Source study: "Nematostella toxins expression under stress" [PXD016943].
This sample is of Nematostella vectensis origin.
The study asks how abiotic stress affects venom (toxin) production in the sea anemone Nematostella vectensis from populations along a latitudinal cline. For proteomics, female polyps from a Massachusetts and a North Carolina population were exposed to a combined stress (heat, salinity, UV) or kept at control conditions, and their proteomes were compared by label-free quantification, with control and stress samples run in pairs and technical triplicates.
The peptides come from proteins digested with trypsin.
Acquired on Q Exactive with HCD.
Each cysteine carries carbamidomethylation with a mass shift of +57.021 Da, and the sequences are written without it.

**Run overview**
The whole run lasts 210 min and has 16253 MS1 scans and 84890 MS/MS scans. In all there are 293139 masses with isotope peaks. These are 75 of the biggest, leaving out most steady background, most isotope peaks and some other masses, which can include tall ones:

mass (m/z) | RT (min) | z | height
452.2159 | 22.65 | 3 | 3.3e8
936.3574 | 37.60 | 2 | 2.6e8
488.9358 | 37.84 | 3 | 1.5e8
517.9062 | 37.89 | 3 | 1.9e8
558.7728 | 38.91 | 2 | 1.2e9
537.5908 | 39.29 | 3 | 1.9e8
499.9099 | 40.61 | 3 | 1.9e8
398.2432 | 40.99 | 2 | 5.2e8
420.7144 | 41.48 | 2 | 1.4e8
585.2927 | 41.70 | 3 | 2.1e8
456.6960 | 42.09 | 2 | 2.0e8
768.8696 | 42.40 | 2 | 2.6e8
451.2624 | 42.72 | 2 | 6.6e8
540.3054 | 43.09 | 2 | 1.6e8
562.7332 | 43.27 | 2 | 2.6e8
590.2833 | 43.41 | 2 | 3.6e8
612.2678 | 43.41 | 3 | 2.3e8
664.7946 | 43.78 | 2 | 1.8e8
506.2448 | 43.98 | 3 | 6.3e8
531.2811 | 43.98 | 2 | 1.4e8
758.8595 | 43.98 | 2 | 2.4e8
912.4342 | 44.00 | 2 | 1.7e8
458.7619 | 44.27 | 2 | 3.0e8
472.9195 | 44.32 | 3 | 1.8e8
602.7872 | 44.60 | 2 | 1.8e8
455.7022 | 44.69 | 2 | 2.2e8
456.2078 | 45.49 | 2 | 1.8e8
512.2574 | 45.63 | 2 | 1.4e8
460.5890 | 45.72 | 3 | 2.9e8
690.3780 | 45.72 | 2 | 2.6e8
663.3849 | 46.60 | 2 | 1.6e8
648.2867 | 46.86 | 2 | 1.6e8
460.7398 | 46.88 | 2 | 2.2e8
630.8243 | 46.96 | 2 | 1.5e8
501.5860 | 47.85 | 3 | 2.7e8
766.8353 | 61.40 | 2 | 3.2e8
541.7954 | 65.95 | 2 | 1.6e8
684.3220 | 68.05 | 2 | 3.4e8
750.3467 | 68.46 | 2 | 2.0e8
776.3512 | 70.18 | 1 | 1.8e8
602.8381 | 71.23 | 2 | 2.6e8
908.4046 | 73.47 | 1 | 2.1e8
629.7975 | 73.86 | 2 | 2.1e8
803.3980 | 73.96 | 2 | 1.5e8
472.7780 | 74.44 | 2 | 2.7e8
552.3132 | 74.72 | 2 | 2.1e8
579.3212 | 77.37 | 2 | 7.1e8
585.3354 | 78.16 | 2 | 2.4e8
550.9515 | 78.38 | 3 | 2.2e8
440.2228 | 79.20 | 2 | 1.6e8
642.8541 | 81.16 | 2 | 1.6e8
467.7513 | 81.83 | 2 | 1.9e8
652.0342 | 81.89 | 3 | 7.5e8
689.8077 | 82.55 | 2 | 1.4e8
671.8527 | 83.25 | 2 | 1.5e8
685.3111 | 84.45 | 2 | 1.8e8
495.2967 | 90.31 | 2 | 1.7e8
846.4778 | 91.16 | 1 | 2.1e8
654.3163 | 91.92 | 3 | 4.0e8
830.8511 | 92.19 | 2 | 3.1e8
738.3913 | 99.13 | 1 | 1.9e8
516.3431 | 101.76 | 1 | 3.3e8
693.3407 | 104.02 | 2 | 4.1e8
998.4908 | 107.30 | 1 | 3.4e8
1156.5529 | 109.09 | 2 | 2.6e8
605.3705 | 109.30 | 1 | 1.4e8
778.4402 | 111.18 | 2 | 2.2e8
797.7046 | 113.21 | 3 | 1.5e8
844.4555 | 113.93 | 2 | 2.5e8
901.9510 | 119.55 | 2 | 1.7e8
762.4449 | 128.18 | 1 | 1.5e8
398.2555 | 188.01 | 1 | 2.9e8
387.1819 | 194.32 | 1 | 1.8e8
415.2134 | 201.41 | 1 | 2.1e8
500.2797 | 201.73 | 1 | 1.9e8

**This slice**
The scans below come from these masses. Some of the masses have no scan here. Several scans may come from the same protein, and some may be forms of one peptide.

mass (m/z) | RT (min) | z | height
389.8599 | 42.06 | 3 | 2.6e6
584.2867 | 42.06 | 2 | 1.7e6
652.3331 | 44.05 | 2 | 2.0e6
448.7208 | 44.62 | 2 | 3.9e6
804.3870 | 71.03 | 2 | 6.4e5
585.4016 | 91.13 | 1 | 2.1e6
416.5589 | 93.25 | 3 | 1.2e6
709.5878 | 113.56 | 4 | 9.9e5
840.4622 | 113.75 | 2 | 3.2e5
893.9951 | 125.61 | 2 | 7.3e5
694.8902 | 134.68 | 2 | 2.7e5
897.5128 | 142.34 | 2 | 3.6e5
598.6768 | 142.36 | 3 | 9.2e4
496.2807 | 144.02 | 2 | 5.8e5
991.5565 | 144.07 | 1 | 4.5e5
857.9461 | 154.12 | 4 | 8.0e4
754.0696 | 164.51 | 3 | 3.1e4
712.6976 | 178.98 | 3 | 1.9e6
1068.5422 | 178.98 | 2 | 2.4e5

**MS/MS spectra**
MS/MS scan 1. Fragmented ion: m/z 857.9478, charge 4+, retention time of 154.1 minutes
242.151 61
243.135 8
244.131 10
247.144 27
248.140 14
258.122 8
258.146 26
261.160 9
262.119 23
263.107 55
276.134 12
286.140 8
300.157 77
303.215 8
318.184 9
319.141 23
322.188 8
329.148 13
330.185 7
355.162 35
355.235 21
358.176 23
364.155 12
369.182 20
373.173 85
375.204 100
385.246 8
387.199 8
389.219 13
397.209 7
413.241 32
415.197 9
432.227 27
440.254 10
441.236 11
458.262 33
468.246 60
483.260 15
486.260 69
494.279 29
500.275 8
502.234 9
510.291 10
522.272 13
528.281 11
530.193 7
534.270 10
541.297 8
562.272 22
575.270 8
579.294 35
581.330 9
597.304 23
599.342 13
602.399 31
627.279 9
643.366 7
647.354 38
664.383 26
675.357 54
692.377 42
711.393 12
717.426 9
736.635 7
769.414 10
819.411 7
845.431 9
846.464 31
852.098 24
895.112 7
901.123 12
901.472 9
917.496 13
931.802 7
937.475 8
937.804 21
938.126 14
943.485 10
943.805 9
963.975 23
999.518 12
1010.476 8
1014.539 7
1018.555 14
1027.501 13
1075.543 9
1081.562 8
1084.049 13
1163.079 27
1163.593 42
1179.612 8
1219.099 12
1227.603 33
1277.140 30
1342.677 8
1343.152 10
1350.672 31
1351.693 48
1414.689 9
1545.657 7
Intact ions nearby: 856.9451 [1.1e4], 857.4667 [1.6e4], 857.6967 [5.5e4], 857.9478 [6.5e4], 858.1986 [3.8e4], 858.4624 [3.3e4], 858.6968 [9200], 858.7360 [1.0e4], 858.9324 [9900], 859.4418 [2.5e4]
Proposed sequence: SVADLIQFVEGTLQNM(+15.99)QDKFQTAEDSIVKR selected as M+2
Confidence: 99%
Close rivals: none
Source protein: Heat shock factor binding protein 1 (NEMVEDRAFT_v1g83261, A7RIV7)
Peak identities:
303.215: y(2)
602.399: y(5)
717.426: y(6)
846.464: y(7)
917.496: y(8)
1018.555: y(9)
647.354: y(11)²⁺
711.393: y(12)²⁺
1027.501: y(17)²⁺
1084.049: y(18)²⁺
1163.079: y(20)²⁺
1227.603: y(21)²⁺
1277.140: y(22)²⁺
1350.672: y(23)²⁺
1414.689: y(24)²⁺
258.146: b(3)
373.173: b(4)
486.260: b(5)
599.342: b(6)
1075.543: y(18)-NH3²⁺
1219.099: y(21)-NH3²⁺
355.162: b(4)-H2O
468.246: b(5)-H2O
581.330: b(6)-H2O
458.262: a(5)
286.140: internal VAD
300.157: internal ADL
355.235: internal LIQ
375.204: internal QFV
389.219: internal IQF
413.241: internal ADLI

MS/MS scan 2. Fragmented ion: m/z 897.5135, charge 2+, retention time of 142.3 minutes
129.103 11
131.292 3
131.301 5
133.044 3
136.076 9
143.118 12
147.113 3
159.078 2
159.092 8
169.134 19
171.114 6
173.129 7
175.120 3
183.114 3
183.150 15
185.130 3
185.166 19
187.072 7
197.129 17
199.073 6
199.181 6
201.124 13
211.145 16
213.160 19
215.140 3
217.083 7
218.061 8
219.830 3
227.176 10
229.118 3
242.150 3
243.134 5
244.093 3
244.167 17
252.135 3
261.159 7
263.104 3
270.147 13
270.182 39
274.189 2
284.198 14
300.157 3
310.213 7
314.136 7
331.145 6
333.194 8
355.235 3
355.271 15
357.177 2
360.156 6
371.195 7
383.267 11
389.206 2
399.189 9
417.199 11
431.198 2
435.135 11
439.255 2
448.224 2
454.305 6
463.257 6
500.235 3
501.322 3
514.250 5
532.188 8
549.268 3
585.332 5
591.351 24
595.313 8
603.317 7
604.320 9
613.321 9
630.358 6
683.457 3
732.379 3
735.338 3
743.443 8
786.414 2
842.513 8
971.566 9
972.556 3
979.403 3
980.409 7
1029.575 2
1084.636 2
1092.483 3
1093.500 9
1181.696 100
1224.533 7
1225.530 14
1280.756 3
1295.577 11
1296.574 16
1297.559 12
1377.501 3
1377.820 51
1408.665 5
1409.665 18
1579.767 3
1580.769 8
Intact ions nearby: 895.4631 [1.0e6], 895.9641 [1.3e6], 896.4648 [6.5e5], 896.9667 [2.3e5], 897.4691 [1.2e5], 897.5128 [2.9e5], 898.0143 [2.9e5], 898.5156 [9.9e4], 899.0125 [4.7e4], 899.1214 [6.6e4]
Proposed sequence: ISSEPVPLEVIENIVR
Confidence: 99%
Close rivals: none
Source protein: Iodotyrosine deiodinase (v1g105379, A7S5D9)
Peak identities:
175.120: y(1)
274.189: y(2)
501.322: y(4)
630.358: y(5)
743.443: y(6)
842.513: y(7)
971.566: y(8)
1084.636: y(9)
1181.696: y(10)
591.351: y(10)²⁺
1280.756: y(11)
1377.820: y(12)
201.124: b(2)
417.199: b(4)
514.250: b(5)
613.321: b(6)
183.114: b(2)-H2O
270.147: b(3)-H2O
399.189: b(4)-H2O
595.313: b(6)-H2O
173.129: a(2)
389.206: a(4)
310.213: internal VPL
314.136: internal SEP
357.177: internal IEN
439.255: internal VPLE

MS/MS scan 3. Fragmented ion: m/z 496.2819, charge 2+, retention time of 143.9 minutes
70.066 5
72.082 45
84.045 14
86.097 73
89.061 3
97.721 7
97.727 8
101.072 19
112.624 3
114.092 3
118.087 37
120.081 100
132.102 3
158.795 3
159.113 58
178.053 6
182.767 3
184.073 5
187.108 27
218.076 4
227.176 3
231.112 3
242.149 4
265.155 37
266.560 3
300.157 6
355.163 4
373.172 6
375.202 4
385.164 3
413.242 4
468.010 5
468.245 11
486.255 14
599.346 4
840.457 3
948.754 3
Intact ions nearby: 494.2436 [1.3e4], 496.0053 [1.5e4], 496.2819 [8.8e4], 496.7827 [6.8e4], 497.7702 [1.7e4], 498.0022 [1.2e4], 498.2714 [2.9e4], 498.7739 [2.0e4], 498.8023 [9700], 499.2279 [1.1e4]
Proposed sequence: SVADLIQFV
Confidence: 99%
Close rivals: none
Source protein: Heat shock factor binding protein 1 (NEMVEDRAFT_v1g83261, A7RIV7)
Peak identities:
118.087: y(1)
265.155: y(2)
187.108: b(2)
373.172: b(4)
486.255: b(5)
599.346: b(6)
375.202: y(3)-H2O
355.163: b(4)-H2O
468.245: b(5)-H2O
159.113: a(2)
227.176: internal LI
242.149: internal IQ
300.157: internal ADL
413.242: internal ADLI
72.082: immonium V
84.045: immonium Q-NH3
86.097: immonium L/I
101.072: immonium Q
120.081: immonium F

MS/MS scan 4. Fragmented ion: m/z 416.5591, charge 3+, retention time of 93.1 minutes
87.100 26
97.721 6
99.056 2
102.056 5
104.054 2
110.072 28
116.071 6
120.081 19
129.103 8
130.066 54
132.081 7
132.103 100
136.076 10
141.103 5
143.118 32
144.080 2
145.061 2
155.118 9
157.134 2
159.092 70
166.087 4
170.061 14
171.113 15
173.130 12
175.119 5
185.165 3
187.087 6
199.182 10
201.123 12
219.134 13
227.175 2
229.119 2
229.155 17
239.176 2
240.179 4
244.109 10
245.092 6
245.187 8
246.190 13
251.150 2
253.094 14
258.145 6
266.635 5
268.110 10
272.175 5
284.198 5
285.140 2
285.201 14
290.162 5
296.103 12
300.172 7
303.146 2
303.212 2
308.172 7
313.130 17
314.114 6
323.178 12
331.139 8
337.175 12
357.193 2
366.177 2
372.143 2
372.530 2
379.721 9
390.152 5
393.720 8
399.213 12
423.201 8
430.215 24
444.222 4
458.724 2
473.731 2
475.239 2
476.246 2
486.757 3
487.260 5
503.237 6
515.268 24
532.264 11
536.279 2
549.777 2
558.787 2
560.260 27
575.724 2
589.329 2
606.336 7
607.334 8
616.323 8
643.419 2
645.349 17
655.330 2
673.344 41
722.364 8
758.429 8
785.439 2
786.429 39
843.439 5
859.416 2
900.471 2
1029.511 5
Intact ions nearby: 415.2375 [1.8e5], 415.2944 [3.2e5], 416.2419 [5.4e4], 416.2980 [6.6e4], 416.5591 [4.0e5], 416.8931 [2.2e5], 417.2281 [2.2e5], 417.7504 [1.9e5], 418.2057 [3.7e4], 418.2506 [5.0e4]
Proposed sequence: unassigned

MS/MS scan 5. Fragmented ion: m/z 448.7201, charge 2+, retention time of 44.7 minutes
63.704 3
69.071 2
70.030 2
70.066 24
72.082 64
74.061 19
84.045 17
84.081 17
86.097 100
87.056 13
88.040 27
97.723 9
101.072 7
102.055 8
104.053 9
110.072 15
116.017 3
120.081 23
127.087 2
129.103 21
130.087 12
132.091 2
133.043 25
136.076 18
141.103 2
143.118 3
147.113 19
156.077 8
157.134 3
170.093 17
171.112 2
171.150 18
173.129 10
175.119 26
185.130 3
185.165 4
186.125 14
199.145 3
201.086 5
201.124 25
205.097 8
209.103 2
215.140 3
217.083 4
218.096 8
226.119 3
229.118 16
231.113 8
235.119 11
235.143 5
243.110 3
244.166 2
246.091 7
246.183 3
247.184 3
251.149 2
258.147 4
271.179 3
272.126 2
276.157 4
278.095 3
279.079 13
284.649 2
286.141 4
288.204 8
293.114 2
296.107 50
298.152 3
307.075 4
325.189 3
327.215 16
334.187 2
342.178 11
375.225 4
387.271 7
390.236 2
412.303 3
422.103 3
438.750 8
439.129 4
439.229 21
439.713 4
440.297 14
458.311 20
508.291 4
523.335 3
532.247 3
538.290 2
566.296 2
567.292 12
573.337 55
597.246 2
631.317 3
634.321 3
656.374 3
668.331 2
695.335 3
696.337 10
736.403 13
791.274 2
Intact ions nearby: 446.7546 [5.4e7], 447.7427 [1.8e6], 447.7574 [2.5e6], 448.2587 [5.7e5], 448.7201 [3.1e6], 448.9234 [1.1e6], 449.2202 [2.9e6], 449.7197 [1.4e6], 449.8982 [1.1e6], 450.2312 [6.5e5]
Proposed sequence: CYDAVIR
Confidence: 99%
Close rivals: none
Source protein: Phospholipase A2-like central domain-containing protein (NEMVEDRAFT_v1g106450, A7S6H4)
Peak identities:
175.119: y(1)
288.204: y(2)
387.271: y(3)
458.311: y(4)
573.337: y(5)
736.403: y(6)
439.129: b(3)
271.179: y(2)-NH3
440.297: y(4)-H2O
133.043: a(1)
296.107: a(2)
439.713: parent-H2O²⁺
286.141: internal DAV
72.082: immonium V
86.097: immonium L/I
88.040: immonium D
136.076: immonium Y

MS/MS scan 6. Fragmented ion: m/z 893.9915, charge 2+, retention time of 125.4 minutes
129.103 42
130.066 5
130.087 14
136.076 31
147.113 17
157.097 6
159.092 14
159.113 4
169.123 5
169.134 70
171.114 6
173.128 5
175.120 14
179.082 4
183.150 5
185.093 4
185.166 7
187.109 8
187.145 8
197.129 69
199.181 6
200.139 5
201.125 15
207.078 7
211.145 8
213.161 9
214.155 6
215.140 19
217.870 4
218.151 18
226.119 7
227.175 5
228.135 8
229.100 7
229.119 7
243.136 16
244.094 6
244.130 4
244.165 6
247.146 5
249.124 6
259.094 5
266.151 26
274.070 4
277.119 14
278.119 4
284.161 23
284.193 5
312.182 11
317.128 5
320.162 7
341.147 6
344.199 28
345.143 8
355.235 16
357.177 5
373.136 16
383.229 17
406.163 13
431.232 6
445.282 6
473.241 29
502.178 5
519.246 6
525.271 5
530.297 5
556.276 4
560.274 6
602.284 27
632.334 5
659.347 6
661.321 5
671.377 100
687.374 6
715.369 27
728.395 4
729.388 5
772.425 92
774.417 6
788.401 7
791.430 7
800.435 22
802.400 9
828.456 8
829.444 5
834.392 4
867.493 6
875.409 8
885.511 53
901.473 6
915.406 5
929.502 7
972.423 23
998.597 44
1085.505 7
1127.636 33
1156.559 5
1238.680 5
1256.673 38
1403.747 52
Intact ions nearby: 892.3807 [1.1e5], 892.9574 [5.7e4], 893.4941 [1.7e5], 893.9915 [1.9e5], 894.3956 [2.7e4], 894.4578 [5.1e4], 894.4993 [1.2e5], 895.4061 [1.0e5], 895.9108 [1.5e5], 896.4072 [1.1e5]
Proposed sequence: VSPVFEELLTPENLAK selected as M+1
Confidence: 99%
Close rivals: none
Source protein: G-protein coupled receptors family 1 profile domain-containing protein (NEMVEDRAFT_v1g221088, A7T1W3)
Peak identities:
147.113: y(1)
218.151: y(2)
445.282: y(4)
671.377: y(6)
772.425: y(7)
885.511: y(8)
998.597: y(9)
1127.636: y(10)
1256.673: y(11)
1403.747: y(12)
800.435: y(14)²⁺
187.109: b(2)
284.161: b(3)
383.229: b(4)
530.297: b(5)
659.347: b(6)
901.473: b(8)
129.103: y(1)-H2O
130.087: y(1)-NH3
200.139: y(2)-H2O
201.125: y(2)-NH3
867.493: y(8)-H2O
1238.680: y(11)-H2O
791.430: y(14)-H2O²⁺
266.151: b(3)-H2O
159.113: a(2)
355.235: a(4)
157.097: internal SP-CO
169.134: internal PV-CO
185.093: internal SP
187.145: internal LT-CO
197.129: internal PV
199.181: internal LL-CO
215.140: internal LT
227.175: internal LL
228.135: internal NL
243.136: internal EL
244.094: internal EN
247.146: internal VF
249.124: internal FE-CO
259.094: internal EE
277.119: internal FE
341.147: internal PEN
344.199: internal PVF
357.177: internal ENL
406.163: internal FEE
431.232: internal SPVF
473.241: internal PVFE
519.246: internal FEEL
525.271: internal PENLA
602.284: internal PVFEE
715.369: internal PVFEEL

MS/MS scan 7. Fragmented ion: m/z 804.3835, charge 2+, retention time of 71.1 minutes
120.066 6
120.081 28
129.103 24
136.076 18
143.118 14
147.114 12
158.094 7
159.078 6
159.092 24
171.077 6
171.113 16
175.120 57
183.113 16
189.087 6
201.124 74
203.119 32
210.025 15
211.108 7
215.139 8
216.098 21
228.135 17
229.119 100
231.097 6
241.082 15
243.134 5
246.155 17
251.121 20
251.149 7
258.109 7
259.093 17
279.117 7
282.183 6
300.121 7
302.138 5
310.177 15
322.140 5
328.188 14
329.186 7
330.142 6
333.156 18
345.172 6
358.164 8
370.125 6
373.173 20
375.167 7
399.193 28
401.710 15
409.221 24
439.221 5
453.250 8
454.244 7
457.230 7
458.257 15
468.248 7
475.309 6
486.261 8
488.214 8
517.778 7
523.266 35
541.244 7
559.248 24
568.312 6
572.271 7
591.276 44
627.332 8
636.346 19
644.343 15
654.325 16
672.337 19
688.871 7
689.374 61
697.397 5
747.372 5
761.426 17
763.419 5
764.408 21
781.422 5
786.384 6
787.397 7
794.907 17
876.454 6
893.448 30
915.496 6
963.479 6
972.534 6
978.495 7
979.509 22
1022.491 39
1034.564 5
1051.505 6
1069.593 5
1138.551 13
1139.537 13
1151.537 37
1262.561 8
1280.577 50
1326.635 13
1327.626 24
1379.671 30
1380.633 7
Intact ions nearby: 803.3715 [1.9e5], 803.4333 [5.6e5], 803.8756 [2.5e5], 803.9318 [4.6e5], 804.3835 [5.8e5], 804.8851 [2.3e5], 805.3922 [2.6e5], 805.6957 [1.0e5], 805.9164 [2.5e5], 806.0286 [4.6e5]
Proposed sequence: EVVEEEEQLNYAR
Confidence: 99%
Close rivals: none
Source protein: Iodotyrosine deiodinase (v1g105379, A7S5D9)
Peak identities:
175.120: y(1)
246.155: y(2)
409.221: y(3)
523.266: y(4)
636.346: y(5)
764.408: y(6)
893.448: y(7)
1022.491: y(8)
1151.537: y(9)
1280.577: y(10)
229.119: b(2)
328.188: b(3)
457.230: b(4)
158.094: y(1)-NH3
747.372: y(6)-NH3
1262.561: y(10)-H2O
211.108: b(2)-H2O
310.177: b(3)-H2O
439.221: b(4)-H2O
201.124: a(2)
358.164: internal VEE
136.076: immonium Y

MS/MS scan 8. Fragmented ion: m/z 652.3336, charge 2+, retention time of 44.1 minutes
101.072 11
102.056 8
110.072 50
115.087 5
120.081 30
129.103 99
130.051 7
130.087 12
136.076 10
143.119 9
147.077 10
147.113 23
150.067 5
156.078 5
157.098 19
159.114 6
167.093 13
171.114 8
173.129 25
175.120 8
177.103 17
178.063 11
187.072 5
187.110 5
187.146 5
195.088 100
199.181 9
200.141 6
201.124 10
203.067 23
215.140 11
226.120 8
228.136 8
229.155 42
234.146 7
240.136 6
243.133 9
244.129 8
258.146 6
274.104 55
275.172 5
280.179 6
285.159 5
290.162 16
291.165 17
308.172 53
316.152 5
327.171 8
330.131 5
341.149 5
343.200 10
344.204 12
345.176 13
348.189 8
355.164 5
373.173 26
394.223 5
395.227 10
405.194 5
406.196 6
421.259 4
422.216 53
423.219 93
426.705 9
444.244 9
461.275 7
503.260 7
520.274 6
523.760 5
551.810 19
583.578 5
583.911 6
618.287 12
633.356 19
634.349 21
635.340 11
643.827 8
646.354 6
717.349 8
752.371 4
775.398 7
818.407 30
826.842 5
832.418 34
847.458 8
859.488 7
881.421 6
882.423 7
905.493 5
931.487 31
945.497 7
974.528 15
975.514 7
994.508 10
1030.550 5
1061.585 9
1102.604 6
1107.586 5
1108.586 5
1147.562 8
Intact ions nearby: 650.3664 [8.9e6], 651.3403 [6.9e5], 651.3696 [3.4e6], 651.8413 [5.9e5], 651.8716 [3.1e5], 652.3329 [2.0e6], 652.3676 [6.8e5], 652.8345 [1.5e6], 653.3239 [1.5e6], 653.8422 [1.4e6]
Proposed sequence: SDAVLTVDNNQK
Confidence: 99%
Close rivals: none
Source protein: G-protein coupled receptors family 1 profile domain-containing protein (NEMVEDRAFT_v1g221088, A7T1W3)
Peak identities:
147.113: y(1)
275.172: y(2)
503.260: y(4)
618.287: y(5)
717.349: y(6)
818.407: y(7)
931.487: y(8)
1030.550: y(9)
203.067: b(2)
274.104: b(3)
373.173: b(4)
129.103: y(1)-H2O
130.087: y(1)-NH3
258.146: y(2)-NH3
355.164: b(4)-H2O
345.176: a(4)
101.072: immonium Q

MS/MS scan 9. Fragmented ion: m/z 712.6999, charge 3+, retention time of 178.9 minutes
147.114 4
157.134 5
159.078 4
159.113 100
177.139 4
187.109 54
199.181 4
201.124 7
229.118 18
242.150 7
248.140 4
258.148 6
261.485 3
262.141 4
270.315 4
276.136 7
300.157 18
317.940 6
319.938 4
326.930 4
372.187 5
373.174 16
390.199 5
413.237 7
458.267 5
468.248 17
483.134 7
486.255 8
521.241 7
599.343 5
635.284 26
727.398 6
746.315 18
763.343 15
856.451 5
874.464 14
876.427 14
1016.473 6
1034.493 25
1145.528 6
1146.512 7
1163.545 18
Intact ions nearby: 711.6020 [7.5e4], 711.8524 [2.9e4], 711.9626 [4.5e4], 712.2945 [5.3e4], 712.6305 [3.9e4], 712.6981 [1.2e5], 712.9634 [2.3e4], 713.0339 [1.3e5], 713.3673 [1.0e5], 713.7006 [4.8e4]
Against scan 3, the neutral mass is about 1144.53 Da heavier. Recurring here: that scan's b(2), b(4), b(5) and b(6).
Proposed sequence: SVADLIQFVEGTLQNMQDK
Confidence: 99%
Close rivals: none
Source protein: Heat shock factor binding protein 1 (NEMVEDRAFT_v1g83261, A7RIV7)
Peak identities:
147.114: y(1)
262.141: y(2)
390.199: y(3)
521.241: y(4)
635.284: y(5)
763.343: y(6)
876.427: y(7)
1034.493: y(9)
1163.545: y(10)
187.109: b(2)
258.148: b(3)
373.174: b(4)
486.255: b(5)
599.343: b(6)
727.398: b(7)
874.464: b(8)
372.187: y(3)-H2O
746.315: y(6)-NH3
1145.528: y(10)-H2O
1146.512: y(10)-NH3
468.248: b(5)-H2O
856.451: b(8)-H2O
159.113: a(2)
159.078: internal GT
201.124: internal DL-CO
229.118: internal DL
242.150: internal IQ
248.140: internal QF-CO
276.136: internal QF
300.157: internal ADL

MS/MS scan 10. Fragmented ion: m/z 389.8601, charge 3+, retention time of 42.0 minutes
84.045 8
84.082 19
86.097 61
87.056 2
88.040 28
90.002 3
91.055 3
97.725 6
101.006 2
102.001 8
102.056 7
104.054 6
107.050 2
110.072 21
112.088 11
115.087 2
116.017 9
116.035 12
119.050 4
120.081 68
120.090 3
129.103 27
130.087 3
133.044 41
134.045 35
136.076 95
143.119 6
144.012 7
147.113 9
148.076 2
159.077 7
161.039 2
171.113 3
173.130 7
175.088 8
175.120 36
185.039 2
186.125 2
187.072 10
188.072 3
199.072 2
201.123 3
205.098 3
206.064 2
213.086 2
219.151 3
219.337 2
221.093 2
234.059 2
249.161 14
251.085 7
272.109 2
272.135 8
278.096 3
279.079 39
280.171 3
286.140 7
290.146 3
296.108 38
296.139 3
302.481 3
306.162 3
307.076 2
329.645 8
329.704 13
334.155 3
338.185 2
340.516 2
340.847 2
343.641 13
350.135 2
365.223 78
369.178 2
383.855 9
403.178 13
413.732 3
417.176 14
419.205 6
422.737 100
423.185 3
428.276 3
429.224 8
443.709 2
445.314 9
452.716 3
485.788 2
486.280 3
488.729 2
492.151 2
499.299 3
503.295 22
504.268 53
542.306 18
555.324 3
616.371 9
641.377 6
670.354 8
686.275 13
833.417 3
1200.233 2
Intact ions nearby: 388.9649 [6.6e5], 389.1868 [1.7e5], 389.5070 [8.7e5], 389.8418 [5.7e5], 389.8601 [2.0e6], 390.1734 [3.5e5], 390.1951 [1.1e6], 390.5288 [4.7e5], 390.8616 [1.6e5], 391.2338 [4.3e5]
Proposed sequence: CYDAVIRDR
Confidence: 99%
Close rivals: none
Source protein: Phospholipase A2-like central domain-containing protein (NEMVEDRAFT_v1g106450, A7S6H4)
Peak identities:
175.120: y(1)
290.146: y(2)
280.171: y(4)²⁺
329.704: y(5)²⁺
365.223: y(6)²⁺
422.737: y(7)²⁺
504.268: y(8)²⁺
272.135: y(2)-H2O
429.224: y(3)-NH3
542.306: y(4)-NH3
641.377: y(5)-NH3
413.732: y(7)-H2O²⁺
492.151: b(4)-H2O
133.044: a(1)
296.108: a(2)
383.855: parent-H2O³⁺
143.119: internal AV-CO
159.077: internal DA-CO
171.113: internal AV
187.072: internal DA
286.140: internal DAV
350.135: internal YDA
86.097: immonium L/I
88.040: immonium D
112.088: immonium R-NH3
136.076: immonium Y

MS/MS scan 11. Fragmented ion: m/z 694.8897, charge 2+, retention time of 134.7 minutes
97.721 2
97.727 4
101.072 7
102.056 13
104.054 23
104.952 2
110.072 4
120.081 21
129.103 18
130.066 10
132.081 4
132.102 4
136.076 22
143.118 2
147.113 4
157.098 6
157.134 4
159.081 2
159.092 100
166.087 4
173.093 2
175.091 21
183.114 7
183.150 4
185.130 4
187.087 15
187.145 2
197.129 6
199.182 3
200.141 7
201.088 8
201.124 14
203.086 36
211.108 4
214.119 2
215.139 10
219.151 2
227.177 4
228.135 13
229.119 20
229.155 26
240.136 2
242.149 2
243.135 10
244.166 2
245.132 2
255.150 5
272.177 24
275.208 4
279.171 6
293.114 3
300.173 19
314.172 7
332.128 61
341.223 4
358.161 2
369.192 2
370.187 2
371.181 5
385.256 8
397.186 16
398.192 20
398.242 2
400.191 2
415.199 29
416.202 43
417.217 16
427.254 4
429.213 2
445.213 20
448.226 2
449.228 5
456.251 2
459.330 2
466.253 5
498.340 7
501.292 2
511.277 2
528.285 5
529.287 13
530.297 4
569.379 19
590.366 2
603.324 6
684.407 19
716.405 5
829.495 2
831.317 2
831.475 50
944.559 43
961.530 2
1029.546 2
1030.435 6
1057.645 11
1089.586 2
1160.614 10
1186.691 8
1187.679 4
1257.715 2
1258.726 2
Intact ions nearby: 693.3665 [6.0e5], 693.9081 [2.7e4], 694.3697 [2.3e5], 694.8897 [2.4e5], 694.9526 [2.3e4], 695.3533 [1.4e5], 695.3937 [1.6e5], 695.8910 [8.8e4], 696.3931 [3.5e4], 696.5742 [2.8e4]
Proposed sequence: MAEIIFDALRPL
Confidence: 99%
Close rivals: none
Source protein: DH domain-containing protein (NEMVEDRAFT_v1g238793, A7RJR9)
Peak identities:
132.102: y(1)
229.155: y(2)
385.256: y(3)
498.340: y(4)
569.379: y(5)
684.407: y(6)
831.475: y(7)
944.559: y(8)
1057.645: y(9)
1186.691: y(10)
1257.715: y(11)
203.086: b(2)
332.128: b(3)
445.213: b(4)
1160.614: b(10)
175.091: a(2)
417.217: a(4)
314.172: internal AEI
427.254: internal AEII
102.056: immonium E
104.054: immonium M
120.081: immonium F
1258.726: y(11) M+1

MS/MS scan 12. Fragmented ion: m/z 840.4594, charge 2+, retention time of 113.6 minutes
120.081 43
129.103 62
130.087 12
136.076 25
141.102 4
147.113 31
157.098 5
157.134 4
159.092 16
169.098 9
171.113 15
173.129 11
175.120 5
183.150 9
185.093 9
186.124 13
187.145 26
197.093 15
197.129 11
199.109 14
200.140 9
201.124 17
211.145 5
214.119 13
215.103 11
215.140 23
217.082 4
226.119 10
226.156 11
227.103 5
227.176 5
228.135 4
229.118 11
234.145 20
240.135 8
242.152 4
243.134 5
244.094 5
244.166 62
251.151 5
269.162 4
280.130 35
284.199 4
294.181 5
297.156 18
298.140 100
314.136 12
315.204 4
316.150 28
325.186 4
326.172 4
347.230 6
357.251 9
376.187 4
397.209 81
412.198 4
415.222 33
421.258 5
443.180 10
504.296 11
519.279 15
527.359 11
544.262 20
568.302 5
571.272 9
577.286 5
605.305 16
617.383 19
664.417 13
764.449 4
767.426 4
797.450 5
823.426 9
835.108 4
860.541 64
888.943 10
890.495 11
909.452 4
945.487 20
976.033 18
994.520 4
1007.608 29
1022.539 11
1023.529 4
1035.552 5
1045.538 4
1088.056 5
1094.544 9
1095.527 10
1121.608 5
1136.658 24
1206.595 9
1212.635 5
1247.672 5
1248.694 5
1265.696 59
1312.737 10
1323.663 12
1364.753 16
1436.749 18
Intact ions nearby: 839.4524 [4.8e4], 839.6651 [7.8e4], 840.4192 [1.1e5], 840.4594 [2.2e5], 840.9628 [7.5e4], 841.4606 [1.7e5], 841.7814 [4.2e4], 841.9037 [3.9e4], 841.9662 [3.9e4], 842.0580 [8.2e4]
Proposed sequence: (+42.01)-ATTVEEFPVHGLLPK
Confidence: 99%
Close rivals: none
Source protein: Tripeptidyl-peptidase 2 (NEMVEDRAFT_v1g176183, A7T1C0)
Peak identities:
147.113: y(1)
244.166: y(2)
357.251: y(3)
527.359: y(5)
664.417: y(6)
860.541: y(8)
1007.608: y(9)
1136.658: y(10)
1265.696: y(11)
1364.753: y(12)
215.103: b(2)
316.150: b(3)
415.222: b(4)
544.262: b(5)
577.286: b(10)²⁺
1323.663: b(12)
1436.749: b(13)
129.103: y(1)-H2O
130.087: y(1)-NH3
226.156: y(2)-H2O
1247.672: y(11)-H2O
197.093: b(2)-H2O
298.140: b(3)-H2O
397.209: b(4)-H2O
171.113: internal GL
173.129: internal TV-CO
183.150: internal LP-CO
197.129: internal PV
201.124: internal TV
211.145: internal LP
227.176: internal LL
229.118: internal VE
284.199: internal GLL
421.258: internal HGLL
504.296: internal PVHGL
617.383: internal PVHGLL
120.081: immonium F

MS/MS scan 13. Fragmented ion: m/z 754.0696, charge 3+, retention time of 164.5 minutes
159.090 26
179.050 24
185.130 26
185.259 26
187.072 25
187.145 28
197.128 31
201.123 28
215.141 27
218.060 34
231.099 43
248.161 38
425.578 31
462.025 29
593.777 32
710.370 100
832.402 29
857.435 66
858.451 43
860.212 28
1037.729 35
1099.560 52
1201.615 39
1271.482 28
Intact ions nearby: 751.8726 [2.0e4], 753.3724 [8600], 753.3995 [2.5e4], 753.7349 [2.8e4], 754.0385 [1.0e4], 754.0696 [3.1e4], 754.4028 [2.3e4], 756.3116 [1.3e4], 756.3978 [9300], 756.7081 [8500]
Proposed sequence: LSTICEQLITELFGELYTK selected as M+2
Confidence: 90%
Close rivals: none
Source protein: G-protein coupled receptors family 1 profile domain-containing protein (NEMVEDRAFT_v1g221088, A7T1W3)
Peak identities:
248.161: y(2)
710.370: y(6)
857.435: y(7)
1099.560: y(9)
201.123: b(2)
832.402: b(7)

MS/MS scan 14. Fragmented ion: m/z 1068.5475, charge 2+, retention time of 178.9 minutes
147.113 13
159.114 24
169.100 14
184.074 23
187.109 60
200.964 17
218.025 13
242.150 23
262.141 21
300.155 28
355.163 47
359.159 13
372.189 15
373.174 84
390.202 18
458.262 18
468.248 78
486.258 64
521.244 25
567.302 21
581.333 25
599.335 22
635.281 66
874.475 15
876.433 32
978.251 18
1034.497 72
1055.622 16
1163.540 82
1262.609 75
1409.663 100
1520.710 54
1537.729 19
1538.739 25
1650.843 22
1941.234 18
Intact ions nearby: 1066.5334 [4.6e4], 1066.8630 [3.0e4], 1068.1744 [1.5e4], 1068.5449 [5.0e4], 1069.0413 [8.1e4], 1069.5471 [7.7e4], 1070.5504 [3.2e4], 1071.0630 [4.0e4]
The same neutral mass as scan 9, in a different charge state and at about the same time. The peaks in common include scan 9's y(1), y(2), y(3), y(4), y(5), y(7), y(9) and y(10).
Proposed sequence: SVADLIQFVEGTLQNMQDK
Confidence: 99%
Close rivals: none
Source protein: Heat shock factor binding protein 1 (NEMVEDRAFT_v1g83261, A7RIV7)
Peak identities:
147.113: y(1)
262.141: y(2)
390.202: y(3)
521.244: y(4)
635.281: y(5)
876.433: y(7)
1034.497: y(9)
1163.540: y(10)
1262.609: y(11)
1409.663: y(12)
1537.729: y(13)
1650.843: y(14)
187.109: b(2)
373.174: b(4)
486.258: b(5)
599.335: b(6)
874.475: b(8)
372.189: y(3)-H2O
1520.710: y(13)-NH3
169.100: b(2)-H2O
355.163: b(4)-H2O
468.248: b(5)-H2O
581.333: b(6)-H2O
159.114: a(2)
458.262: a(5)
242.150: internal IQ
300.155: internal ADL
1538.739: y(13) M+1

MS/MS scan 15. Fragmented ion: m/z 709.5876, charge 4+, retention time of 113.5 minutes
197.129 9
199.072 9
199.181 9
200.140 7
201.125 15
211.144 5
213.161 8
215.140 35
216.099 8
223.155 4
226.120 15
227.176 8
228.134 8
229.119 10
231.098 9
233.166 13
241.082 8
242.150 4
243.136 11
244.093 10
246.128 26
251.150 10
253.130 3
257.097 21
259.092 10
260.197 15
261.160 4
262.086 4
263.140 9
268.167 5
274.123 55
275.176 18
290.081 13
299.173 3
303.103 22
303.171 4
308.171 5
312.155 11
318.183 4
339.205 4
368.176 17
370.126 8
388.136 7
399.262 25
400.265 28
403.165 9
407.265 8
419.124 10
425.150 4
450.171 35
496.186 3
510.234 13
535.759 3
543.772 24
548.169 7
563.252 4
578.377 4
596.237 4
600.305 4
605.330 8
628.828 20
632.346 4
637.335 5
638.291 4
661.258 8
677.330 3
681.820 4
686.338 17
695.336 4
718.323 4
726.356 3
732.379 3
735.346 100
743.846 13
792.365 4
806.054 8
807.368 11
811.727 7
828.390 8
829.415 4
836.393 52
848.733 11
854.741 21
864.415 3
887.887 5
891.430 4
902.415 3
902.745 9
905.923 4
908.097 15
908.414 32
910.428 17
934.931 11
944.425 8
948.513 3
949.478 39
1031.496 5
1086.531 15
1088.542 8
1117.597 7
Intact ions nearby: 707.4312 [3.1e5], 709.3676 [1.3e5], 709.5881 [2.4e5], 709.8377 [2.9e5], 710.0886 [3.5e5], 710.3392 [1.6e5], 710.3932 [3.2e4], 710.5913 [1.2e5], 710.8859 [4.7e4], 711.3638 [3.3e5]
Proposed sequence: LCEEELNKFWDDGLHLTPQGYDR
Confidence: 99%
Close rivals: none
Source protein: DH domain-containing protein (NEMVEDRAFT_v1g238793, A7RJR9)
Peak identities:
510.234: y(4)
638.291: y(5)
735.346: y(6)
368.176: y(6)²⁺
836.393: y(7)
949.478: y(8)
1086.531: y(9)
543.772: y(9)²⁺
628.828: y(11)²⁺
686.338: y(12)²⁺
743.846: y(13)²⁺
910.428: y(15)²⁺
1031.496: y(17)²⁺
811.727: y(20)³⁺
854.741: y(21)³⁺
274.123: b(2)
403.165: b(3)
661.258: b(5)
718.323: y(6)-NH3
677.330: y(12)-H2O²⁺
934.931: b(15)-H2O²⁺
246.128: a(2)
197.129: internal LT-H2O
200.140: internal LN-CO
215.140: internal LT
223.155: internal LH-CO
226.120: internal PQ
228.134: internal LN
231.098: internal EE-CO
241.082: internal EE-H2O
243.136: internal EL
251.150: internal LH
259.092: internal EE
262.086: internal CE-CO
290.081: internal CE
308.171: internal GLH
370.126: internal EEE-H2O
388.136: internal EEE
419.124: internal CEE
548.169: internal CEEE

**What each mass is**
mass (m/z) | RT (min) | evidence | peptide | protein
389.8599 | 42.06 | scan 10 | CYDAVIRDR | Phospholipase A2-like central domain-containing protein (A7S6H4)
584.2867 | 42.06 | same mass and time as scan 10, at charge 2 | CYDAVIRDR | Phospholipase A2-like central domain-containing protein (A7S6H4)
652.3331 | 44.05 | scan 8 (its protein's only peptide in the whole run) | SDAVLTVDNNQK | G-protein coupled receptors family 1 profile domain-containing protein (A7T1W3) (rests on one peptide)
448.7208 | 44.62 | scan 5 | CYDAVIR | Phospholipase A2-like central domain-containing protein (A7S6H4)
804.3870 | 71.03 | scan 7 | EVVEEEEQLNYAR | v1g105379
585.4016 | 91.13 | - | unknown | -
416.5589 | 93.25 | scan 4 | unknown | -
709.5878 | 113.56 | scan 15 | LCEEELNKFWDDGLHLTPQGYDR | DH domain-containing protein (A7RJR9)
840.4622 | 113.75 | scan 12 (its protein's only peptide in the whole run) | (+42.01)-ATTVEEFPVHGLLPK | Tripeptidyl-peptidase 2 (A7T1C0) (rests on one peptide)
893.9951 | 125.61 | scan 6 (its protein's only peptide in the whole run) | VSPVFEELLTPENLAK selected as M+1 | G-protein coupled receptors family 1 profile domain-containing protein (A7T1W3) (rests on one peptide)
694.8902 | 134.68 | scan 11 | MAEIIFDALRPL | DH domain-containing protein (A7RJR9)
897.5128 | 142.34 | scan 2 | ISSEPVPLEVIENIVR | v1g105379
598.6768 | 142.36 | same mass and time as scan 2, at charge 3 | ISSEPVPLEVIENIVR | v1g105379
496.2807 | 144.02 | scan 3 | SVADLIQFV | Heat shock factor binding protein 1 (A7RIV7)
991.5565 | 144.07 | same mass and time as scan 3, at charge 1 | SVADLIQFV | Heat shock factor binding protein 1 (A7RIV7)
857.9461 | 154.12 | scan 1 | SVADLIQFVEGTLQNM(+15.99)QDKFQTAEDSIVKR selected as M+2 | Heat shock factor binding protein 1 (A7RIV7)
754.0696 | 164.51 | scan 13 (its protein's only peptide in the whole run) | LSTICEQLITELFGELYTK selected as M+2 | G-protein coupled receptors family 1 profile domain-containing protein (A7T1W3) (rests on one peptide)
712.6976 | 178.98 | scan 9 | SVADLIQFVEGTLQNMQDK | Heat shock factor binding protein 1 (A7RIV7)
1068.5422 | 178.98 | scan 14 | SVADLIQFVEGTLQNMQDK | Heat shock factor binding protein 1 (A7RIV7)

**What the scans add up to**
- Scans 1, 3, 9 and 14: 3 peptides of Heat shock factor binding protein 1 (NEMVEDRAFT_v1g83261, A7RIV7). These scans cover residues 7-36 of its 60 residues.
- Scans 2 and 7: 2 peptides of Iodotyrosine deiodinase (v1g105379, A7S5D9). These scans cover residues 81-96 and 126-138 of its 264 residues.
- Scans 5 and 10: 2 peptides of Phospholipase A2-like central domain-containing protein (NEMVEDRAFT_v1g106450, A7S6H4). These scans cover residues 53-61 of its 129 residues.
- Scans 6, 8 and 13: 3 peptides of G-protein coupled receptors family 1 profile domain-containing protein (NEMVEDRAFT_v1g221088, A7T1W3). These scans cover residues 485-496, 507-522 and 656-674 of its 719 residues.
- Scans 11 and 15: 2 peptides of DH domain-containing protein (NEMVEDRAFT_v1g238793, A7RJR9). These scans cover residues 459-493 of its 495 residues.